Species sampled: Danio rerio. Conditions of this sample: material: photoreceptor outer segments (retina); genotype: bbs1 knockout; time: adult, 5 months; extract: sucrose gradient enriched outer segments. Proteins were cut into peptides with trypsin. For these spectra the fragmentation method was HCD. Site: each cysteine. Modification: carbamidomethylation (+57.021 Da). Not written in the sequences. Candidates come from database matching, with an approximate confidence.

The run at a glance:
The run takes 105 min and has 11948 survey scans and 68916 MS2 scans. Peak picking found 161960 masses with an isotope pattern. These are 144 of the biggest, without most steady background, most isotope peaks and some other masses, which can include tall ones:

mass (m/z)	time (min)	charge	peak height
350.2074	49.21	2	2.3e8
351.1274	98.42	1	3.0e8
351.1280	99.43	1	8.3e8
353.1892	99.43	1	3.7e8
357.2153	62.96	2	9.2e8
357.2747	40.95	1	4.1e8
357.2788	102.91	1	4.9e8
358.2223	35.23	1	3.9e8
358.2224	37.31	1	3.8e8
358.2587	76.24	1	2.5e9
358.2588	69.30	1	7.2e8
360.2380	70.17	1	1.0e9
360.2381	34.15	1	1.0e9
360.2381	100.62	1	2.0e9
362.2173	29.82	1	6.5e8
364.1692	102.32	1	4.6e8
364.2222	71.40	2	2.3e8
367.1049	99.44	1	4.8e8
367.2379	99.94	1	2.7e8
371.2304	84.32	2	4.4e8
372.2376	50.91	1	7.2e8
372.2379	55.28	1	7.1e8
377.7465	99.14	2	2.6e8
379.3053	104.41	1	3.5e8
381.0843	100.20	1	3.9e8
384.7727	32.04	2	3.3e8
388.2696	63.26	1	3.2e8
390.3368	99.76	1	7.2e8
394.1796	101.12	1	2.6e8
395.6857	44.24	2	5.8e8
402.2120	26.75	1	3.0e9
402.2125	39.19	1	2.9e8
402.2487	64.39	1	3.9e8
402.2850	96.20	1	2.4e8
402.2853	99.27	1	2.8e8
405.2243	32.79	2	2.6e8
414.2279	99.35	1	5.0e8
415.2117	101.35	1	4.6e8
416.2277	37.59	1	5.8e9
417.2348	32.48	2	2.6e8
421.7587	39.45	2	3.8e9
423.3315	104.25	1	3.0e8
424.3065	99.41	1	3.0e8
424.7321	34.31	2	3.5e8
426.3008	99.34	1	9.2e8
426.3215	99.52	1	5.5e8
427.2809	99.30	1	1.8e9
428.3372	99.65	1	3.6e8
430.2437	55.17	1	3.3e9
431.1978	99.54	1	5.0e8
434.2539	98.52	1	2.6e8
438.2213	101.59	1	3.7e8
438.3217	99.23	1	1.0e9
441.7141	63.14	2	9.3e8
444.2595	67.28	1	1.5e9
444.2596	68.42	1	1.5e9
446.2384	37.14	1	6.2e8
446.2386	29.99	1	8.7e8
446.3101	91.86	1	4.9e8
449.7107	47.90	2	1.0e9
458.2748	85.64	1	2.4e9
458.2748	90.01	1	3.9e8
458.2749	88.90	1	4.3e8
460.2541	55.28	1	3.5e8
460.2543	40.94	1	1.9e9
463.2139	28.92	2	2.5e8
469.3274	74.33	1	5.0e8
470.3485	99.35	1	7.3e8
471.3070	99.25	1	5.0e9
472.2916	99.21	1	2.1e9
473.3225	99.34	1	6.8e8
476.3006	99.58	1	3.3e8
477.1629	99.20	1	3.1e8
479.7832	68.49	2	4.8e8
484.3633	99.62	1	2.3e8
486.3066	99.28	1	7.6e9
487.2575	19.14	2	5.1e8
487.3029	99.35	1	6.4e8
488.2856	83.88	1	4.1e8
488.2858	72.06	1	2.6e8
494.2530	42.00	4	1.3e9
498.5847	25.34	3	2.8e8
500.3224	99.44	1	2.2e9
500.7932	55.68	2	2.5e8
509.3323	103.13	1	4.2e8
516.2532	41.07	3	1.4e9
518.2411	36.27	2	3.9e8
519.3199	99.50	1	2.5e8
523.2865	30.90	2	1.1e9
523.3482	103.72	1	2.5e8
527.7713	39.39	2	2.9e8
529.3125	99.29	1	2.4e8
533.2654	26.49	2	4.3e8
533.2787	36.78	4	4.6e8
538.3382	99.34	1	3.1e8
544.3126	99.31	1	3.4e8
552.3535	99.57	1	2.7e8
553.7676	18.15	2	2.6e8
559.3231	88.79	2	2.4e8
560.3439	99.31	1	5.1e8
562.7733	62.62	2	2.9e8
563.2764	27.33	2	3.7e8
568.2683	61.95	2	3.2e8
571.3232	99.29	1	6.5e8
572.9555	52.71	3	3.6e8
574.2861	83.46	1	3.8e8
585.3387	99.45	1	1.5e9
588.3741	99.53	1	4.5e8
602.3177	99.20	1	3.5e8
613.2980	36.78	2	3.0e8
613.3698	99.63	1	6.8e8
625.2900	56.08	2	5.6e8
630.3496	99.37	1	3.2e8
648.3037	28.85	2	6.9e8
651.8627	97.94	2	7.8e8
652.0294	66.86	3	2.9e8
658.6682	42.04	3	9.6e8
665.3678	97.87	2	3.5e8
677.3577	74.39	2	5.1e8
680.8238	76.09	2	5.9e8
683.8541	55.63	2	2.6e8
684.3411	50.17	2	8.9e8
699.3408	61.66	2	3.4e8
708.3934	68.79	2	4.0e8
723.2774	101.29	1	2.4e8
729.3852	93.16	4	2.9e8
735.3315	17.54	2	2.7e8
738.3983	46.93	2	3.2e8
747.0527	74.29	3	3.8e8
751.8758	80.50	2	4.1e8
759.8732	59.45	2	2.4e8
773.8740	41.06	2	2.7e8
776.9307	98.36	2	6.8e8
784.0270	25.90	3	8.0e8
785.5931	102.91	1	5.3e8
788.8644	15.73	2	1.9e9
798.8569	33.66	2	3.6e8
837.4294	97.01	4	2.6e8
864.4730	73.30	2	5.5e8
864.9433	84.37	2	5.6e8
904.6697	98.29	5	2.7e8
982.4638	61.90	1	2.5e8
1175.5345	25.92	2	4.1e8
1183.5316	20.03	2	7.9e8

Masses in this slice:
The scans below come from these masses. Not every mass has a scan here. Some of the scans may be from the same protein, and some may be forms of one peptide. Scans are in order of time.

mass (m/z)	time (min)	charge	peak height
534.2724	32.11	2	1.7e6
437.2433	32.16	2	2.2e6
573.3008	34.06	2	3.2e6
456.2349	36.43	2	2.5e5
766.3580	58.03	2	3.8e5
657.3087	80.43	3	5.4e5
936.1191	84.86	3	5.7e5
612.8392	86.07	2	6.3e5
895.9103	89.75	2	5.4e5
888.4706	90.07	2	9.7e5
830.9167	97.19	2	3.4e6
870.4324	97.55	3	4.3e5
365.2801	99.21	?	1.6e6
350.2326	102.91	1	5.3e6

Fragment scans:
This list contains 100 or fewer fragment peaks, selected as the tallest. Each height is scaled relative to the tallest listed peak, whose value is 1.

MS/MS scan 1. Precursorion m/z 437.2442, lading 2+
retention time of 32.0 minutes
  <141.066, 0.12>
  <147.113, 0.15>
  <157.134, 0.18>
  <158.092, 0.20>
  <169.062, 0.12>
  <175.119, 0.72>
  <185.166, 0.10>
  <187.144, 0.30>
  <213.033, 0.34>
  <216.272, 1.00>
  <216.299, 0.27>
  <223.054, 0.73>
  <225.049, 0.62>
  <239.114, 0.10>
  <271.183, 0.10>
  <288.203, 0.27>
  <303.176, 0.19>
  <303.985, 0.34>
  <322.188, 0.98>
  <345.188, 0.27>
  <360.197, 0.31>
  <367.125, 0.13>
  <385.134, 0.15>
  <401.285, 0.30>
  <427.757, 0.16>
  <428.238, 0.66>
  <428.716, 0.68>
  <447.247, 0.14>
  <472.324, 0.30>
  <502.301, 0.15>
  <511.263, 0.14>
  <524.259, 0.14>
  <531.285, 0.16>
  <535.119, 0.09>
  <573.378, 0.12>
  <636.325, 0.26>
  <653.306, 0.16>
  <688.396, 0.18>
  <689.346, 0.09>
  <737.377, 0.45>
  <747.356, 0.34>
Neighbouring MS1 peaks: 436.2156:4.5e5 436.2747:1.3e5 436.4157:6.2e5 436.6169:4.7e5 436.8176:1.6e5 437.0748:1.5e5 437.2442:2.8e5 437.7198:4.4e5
Marked peaks: a2 158.092, b2-NH3 169.062, y1 175.119, y2 288.203, b4-NH3 385.134, y3 401.285, precursor-H2O++ 428.238, y4 472.324, y5 573.378, y6 688.396
First choice: QGDTALLR [very strong]

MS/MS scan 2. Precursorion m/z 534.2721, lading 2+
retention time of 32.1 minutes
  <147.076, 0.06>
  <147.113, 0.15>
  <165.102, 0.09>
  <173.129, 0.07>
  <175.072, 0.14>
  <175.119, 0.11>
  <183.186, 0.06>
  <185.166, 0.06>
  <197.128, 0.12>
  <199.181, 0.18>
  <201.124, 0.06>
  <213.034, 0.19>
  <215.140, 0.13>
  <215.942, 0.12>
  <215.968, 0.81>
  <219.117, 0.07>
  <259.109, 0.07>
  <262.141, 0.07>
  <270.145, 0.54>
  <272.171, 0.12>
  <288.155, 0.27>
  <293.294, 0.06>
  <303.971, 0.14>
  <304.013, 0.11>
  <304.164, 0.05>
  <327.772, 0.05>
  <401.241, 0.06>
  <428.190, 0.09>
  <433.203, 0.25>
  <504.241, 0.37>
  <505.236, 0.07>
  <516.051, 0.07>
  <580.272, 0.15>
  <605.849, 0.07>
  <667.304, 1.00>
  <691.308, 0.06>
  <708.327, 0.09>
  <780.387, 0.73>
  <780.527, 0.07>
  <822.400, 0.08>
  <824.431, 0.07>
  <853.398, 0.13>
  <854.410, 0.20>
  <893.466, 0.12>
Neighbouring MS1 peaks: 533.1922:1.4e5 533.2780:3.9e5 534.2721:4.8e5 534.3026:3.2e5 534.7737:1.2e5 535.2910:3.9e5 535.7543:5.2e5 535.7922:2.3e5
Marked peaks: a2 147.076, y1 147.113, internal-SI-CO 173.129, b2 175.072, internal-SI 201.124, y2 262.141, b3-H2O 270.145, b3 288.155, b4 401.241, y4 433.203, y5 504.241, y6 667.304, y7 780.387, y8 893.466
First choice: SSIIYAGNDK [very strong]

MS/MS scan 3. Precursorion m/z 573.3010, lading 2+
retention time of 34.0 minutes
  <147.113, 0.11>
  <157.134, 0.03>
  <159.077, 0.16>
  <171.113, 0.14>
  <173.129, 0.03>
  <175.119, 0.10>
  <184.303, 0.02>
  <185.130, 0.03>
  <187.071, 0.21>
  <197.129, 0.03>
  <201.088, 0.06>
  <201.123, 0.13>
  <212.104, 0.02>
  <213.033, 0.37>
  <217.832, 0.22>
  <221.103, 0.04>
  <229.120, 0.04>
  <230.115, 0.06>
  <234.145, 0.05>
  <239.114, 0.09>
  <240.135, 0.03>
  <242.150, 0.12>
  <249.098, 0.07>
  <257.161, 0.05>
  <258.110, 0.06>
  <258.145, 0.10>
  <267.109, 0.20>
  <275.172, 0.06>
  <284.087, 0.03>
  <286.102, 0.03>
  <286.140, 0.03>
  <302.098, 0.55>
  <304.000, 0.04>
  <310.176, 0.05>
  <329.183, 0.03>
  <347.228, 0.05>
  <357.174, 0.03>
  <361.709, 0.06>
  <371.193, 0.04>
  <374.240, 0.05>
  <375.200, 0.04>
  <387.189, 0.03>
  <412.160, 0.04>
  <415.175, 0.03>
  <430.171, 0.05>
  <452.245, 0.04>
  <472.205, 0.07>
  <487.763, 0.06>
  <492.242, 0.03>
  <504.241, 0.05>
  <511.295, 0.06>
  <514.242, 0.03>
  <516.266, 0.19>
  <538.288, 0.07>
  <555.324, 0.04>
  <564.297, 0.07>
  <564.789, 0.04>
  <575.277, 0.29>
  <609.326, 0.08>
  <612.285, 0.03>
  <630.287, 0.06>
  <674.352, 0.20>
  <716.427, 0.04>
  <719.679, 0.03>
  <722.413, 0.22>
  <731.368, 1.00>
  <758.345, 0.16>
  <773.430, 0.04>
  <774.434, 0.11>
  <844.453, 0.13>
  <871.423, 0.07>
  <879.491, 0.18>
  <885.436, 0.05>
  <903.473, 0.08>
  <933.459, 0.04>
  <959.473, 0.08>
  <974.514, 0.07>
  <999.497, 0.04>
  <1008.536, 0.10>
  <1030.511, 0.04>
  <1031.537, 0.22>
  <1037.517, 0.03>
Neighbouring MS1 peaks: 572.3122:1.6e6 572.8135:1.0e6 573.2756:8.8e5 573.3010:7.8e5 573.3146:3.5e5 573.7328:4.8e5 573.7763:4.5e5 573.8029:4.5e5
Marked peaks: y1 147.113, a2 239.114, b2-H2O 249.098, y2-H2O 257.161, y2-NH3 258.145, b2 267.109, y2 275.172, b3-H2O 412.160, b3 430.171, precursor-H2O++ 564.297, precursor-NH3++ 564.789, b5-H2O 612.285, b5 630.287, y6 716.427, b6 758.345, b7 871.423, y7 879.491, b8 999.497, y8 1008.536
First choice: HEYSLQIQK [very strong]
Probably mixed in: DADIGVAEAER (2+, m/z 573.28): y1 175.119, b2 187.071, b3 302.098, y3 375.200, b5 472.205, y4 504.241, y5 575.277, y7 731.368, y8 844.453, y9 959.473, y10 1030.511

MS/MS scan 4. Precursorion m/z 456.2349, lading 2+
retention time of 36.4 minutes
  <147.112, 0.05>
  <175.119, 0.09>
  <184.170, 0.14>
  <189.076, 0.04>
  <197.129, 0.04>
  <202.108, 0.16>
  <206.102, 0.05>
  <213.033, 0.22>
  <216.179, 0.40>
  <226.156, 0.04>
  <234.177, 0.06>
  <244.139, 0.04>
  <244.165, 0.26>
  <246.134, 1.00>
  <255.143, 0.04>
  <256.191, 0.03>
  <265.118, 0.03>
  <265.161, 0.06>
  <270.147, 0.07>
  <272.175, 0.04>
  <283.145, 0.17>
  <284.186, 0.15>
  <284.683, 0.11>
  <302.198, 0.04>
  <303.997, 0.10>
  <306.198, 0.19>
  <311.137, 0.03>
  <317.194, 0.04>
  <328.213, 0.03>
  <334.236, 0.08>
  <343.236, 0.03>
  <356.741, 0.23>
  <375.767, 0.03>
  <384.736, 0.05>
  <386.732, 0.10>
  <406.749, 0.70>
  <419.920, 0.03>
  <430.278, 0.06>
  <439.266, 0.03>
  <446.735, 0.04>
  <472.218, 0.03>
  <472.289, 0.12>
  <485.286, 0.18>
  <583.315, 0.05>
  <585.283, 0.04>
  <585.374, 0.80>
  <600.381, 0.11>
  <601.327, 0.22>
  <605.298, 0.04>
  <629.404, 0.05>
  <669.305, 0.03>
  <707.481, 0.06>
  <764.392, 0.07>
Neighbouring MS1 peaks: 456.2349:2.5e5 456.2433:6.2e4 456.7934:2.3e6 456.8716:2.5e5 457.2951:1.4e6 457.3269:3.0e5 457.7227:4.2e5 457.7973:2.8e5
Marked peaks: y1 175.119, y2-NH3 255.143, y2 272.175, a2 283.145, b2 311.137, y4 472.289, y5-H2O 583.315, y5 601.327, y6 764.392
First choice: FYETVPR [strong]

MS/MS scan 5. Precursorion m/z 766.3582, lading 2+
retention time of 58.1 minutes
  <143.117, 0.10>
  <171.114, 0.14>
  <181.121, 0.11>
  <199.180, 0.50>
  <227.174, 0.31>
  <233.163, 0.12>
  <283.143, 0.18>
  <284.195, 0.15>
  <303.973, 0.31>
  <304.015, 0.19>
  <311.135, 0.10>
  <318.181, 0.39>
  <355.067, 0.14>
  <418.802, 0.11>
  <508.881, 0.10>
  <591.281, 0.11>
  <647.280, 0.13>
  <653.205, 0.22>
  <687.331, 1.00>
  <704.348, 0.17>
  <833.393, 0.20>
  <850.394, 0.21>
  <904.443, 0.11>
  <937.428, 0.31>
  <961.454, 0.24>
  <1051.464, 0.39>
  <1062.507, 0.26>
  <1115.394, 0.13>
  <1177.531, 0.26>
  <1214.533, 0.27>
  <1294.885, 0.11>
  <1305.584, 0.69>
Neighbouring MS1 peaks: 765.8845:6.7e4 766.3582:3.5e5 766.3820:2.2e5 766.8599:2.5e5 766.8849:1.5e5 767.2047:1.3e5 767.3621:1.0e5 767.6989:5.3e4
Marked peaks: a2 143.117, b2 171.114, b3 318.181, y6 687.331, y7 850.394, y8 937.428, y9 1051.464, y10 1214.533
First choice: GLFYNSYPEQEGK [very strong]
Probably mixed in: ILGADTGAELEETGR (2+, m/z 766.38): b2 227.174, b3 284.195, y8 904.443, y9 961.454, y10 1062.507, y11 1177.531, y13 1305.584

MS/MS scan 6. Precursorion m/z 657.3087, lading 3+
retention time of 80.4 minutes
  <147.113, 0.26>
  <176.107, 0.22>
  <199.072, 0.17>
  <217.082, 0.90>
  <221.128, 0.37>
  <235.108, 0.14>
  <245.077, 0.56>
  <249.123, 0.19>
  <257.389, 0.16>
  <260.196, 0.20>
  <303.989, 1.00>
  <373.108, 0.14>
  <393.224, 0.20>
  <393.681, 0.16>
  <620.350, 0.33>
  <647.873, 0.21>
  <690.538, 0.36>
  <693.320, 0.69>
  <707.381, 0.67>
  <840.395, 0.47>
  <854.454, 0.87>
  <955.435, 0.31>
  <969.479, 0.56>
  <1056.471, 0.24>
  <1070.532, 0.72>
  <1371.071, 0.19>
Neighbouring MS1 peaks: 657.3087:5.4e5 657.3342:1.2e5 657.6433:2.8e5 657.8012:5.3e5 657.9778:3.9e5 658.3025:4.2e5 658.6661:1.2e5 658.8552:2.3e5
Marked peaks: y1 147.113, a2 221.128, b2 249.123, y2 260.196, y6 693.320, y7 840.395, y8 955.435, y9 1056.471
First choice: FTIGHAWTTDFGCSEIK [strong]
Probably mixed in: DETDFSNLFAR (2+, m/z 657.80): b2 245.077, y3 393.224, y5 620.350, y7 854.454, y8 969.479, y9 1070.532

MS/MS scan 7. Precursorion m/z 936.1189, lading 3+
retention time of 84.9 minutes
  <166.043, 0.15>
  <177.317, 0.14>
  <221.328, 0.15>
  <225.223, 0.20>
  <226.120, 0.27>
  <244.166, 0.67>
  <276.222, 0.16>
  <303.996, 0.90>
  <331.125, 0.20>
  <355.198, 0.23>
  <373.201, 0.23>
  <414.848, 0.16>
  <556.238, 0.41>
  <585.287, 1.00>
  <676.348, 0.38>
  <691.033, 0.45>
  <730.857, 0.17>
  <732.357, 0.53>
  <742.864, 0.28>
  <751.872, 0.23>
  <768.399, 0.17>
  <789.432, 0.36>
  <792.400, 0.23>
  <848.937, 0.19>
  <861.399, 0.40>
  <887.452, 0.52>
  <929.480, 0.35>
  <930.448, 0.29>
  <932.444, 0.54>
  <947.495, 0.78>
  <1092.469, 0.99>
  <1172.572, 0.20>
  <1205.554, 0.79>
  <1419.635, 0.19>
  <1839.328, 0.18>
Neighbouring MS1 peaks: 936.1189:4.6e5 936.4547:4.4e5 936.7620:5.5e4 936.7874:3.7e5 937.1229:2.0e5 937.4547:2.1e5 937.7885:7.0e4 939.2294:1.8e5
Marked peaks: internal-PQ 226.120, y2 244.166, internal-SQD 331.125, y3-H2O 355.198, internal-PQSQD 556.238, y5 585.287, b5 676.348, y6 732.357, b13-H2O++ 742.864, b13++ 751.872, b6 789.432, b14-H2O++ 792.400, b15-H2O++ 848.937, y7 861.399, b8-H2O 929.480, precursor-NH3+++ 930.448, y8 932.444, b8 947.495, y9 1092.469, y10 1205.554, y12 1419.635
First choice: LYYHVLGTPQSQDVLCAEFPDEPK [very strong]

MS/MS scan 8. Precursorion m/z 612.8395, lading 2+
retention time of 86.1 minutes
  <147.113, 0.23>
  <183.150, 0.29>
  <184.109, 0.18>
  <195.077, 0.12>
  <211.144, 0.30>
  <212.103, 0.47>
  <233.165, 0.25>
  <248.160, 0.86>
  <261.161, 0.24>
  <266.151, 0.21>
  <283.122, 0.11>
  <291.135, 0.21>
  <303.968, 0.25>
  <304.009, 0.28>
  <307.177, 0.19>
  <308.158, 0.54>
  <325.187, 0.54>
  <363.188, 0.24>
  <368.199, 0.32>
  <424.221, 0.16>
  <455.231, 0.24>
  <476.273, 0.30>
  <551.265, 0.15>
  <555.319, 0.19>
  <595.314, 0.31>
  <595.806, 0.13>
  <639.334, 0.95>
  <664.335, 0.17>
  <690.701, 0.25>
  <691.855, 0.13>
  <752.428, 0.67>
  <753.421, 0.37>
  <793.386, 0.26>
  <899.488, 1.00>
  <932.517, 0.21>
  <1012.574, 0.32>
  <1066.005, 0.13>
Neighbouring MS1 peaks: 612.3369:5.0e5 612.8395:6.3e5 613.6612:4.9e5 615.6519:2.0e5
Marked peaks: y1 147.113, internal-PL-CO 183.150, a2 184.109, b2-NH3 195.077, internal-PL 211.144, b2 212.103, internal-LF-CO 233.165, y2 248.160, internal-LF 261.161, b3-H2O 307.177, b3-NH3 308.158, b3 325.187, y3 363.188, y6-NH3++ 368.199, internal-FIY 424.221, b4-NH3 455.231, y4 476.273, y9++ 555.319, y5 639.334, y7 899.488, y8 1012.574
First choice: NPLFIYIDTK via the M+1 peak [very strong]

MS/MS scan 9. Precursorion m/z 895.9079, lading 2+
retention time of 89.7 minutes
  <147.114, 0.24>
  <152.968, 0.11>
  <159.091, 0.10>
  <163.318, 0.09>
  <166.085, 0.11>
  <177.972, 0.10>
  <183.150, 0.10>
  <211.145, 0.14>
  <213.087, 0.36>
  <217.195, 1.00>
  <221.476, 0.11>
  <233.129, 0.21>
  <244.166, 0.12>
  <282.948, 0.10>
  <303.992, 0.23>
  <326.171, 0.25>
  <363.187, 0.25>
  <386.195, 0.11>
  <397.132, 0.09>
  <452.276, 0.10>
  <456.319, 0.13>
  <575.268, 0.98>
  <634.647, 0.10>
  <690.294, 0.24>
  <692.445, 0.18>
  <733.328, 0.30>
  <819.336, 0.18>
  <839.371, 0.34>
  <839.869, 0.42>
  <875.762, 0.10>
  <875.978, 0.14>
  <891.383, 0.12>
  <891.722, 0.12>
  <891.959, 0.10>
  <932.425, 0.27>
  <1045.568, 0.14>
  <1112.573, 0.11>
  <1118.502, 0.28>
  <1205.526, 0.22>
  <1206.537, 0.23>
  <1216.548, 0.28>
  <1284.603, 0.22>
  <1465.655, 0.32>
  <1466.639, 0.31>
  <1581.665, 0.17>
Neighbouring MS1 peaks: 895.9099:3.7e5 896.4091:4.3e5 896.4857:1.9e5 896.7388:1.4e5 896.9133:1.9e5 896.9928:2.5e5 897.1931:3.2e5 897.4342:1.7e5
Marked peaks: y1 147.114, Imm-W 159.091, a2 183.150, b2 211.145, internal-PD 213.087, b3 326.171, y3 363.187, y5 575.268, y6 690.294, y12++ 733.328, y7 819.336, y14++ 839.371, y14++ iso1 839.869, y8 932.425, y9 1118.502, y10 1205.526, y10 iso1 1206.537, b10 1216.548, y12 1465.655
First choice: IPDPYSWLEDPDSEK [very strong]

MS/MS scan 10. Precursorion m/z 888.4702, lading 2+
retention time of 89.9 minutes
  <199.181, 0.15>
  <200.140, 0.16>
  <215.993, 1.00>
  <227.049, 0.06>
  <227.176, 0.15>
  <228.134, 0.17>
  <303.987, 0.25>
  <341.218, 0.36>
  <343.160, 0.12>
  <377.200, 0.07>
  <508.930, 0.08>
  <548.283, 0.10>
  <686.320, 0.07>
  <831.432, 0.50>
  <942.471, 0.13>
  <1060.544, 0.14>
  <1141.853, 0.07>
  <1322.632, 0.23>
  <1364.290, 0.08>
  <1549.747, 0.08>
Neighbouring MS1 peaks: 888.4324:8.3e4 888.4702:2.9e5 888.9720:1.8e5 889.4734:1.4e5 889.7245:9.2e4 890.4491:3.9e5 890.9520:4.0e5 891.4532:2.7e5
Marked peaks: a2 199.181, internal-IN-CO 200.140, b2 227.176, internal-IN 228.134, b3 341.218, internal-NID 343.160, y4 548.283, y7 831.432, y8-NH3 942.471, y9 1060.544, y11 1322.632, y13 1549.747
First choice: LINIDFTQPSVSQWK [strong]

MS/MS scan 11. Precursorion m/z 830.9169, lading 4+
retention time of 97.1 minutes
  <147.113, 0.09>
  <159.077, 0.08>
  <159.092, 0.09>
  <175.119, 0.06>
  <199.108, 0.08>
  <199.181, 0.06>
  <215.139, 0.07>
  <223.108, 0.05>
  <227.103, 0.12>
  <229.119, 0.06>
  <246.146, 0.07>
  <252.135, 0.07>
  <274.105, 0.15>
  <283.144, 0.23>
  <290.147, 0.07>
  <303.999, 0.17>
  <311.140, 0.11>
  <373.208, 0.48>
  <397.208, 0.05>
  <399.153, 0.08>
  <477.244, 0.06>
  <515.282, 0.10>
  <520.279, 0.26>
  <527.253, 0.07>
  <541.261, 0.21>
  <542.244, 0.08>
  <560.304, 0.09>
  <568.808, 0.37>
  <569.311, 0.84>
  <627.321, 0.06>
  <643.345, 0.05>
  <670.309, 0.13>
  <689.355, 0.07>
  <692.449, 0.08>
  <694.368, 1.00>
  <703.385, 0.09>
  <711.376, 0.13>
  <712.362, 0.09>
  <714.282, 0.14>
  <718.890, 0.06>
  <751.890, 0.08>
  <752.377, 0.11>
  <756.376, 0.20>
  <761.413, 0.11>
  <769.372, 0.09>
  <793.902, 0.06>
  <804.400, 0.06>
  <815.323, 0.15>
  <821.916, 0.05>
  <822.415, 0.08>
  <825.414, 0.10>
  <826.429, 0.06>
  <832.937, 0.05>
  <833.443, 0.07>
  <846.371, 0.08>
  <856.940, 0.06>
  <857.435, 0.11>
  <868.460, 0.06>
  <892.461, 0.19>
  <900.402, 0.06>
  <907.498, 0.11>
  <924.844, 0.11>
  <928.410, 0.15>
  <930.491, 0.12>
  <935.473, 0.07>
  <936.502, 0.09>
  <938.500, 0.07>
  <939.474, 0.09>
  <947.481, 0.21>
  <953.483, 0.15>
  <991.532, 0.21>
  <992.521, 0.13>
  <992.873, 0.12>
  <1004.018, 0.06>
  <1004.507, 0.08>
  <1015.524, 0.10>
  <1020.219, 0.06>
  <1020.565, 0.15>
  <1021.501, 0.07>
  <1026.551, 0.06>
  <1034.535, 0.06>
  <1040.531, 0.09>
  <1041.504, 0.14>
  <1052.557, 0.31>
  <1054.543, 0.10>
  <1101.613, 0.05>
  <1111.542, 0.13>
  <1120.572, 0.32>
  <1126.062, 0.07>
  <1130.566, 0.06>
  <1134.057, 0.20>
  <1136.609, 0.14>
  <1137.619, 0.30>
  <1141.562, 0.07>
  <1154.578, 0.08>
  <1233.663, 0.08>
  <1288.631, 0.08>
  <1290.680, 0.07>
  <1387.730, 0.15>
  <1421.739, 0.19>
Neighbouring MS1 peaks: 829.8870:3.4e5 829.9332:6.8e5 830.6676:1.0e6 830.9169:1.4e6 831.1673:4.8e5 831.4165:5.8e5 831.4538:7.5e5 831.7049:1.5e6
Marked peaks: y1 175.119, a2 223.108, y2 290.147, b8++ 477.244, y11++ 627.321, y13++ 711.376, y6 714.282, y21+++ 756.376, y7 815.323, b7 825.414, y15++ 856.940, y15++ iso1 857.435, y8 928.410, b8-H2O 935.473, b8 953.483, b9-H2O 1034.535, y9 1041.504, b9 1052.557, b21-H2O++ 1130.566, y21++ 1134.057, y10 1154.578, y13 1421.739
First choice: YSPLHNIQVPEGDGVQYPAVLLLTGDHDDR via the M+2 peak [strong]

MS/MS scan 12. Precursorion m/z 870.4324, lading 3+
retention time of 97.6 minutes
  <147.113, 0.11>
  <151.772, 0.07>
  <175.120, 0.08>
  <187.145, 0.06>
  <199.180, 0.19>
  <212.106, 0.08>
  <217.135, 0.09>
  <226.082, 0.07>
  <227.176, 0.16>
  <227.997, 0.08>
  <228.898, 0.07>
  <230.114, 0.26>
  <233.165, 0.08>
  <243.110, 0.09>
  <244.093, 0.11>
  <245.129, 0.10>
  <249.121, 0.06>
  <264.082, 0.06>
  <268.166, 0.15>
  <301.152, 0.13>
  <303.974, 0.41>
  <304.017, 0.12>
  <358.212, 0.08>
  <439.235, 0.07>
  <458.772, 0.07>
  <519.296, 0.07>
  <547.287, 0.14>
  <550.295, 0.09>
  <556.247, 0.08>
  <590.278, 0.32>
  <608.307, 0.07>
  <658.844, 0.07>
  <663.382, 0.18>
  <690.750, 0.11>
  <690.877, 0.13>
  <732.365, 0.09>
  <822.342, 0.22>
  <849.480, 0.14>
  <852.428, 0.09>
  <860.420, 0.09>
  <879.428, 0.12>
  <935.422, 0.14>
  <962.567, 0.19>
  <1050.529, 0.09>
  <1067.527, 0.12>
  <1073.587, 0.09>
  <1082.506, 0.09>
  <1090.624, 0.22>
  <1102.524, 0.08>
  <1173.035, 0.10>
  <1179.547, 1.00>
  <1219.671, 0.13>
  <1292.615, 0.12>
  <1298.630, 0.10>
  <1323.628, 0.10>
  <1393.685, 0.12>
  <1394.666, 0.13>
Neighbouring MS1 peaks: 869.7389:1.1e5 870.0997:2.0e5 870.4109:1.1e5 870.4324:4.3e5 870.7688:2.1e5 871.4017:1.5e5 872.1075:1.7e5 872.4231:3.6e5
Marked peaks: y1 175.120, b2-H2O 212.106, b2 230.114, b3 301.152, internal-LPF 358.212, a5 519.296, b5 547.287, y9++ 590.278, b7 732.365, y6 822.342, b8 860.420, y7 935.422, y8 1082.506, b10 1102.524, y9 1179.547, y10 1292.615, b12-H2O 1298.630, y11 1393.685
First choice: TQAFVNAQNQLTLPFLEQCETR via the M+1 peak [very strong]

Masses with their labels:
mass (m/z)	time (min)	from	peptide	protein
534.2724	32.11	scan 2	SSIIYAGNDK	negr1
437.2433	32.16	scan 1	QGDTALLR	negr1
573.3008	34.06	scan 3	HEYSLQIQK	negr1
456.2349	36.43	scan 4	FYETVPR	lclat1
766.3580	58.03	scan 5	GLFYNSYPEQEGK	prep
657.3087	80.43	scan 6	FTIGHAWTTDFGCSEIK	prep
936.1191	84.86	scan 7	LYYHVLGTPQSQDVLCAEFPDEPK	prep
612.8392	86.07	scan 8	NPLFIYIDTK via the M+1 peak	prep
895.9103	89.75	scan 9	IPDPYSWLEDPDSEK	prep
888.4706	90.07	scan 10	LINIDFTQPSVSQWK	prep
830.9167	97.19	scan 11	YSPLHNIQVPEGDGVQYPAVLLLTGDHDDR via the M+2 peak	prep
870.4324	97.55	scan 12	TQAFVNAQNQLTLPFLEQCETR via the M+1 peak	prep
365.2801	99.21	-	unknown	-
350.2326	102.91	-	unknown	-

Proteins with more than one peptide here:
- Scans 1, 2 and 3: 3 peptides of Neuronal growth regulator 1 (negr1, A0A8M3B3I9). These scans cover residues 51-58, 74-83 and 100-108 of its 360 residues.
- Scans 5, 6, 7, 8, 9, 10, 11 and 12: 8 peptides of Prolyl endopeptidase isoform X1 (prep, A0AC58I311). These scans cover residues 23-59, 183-195, 209-232, 312-326, 588-604, 613-642 and 667-676 of its 709 residues.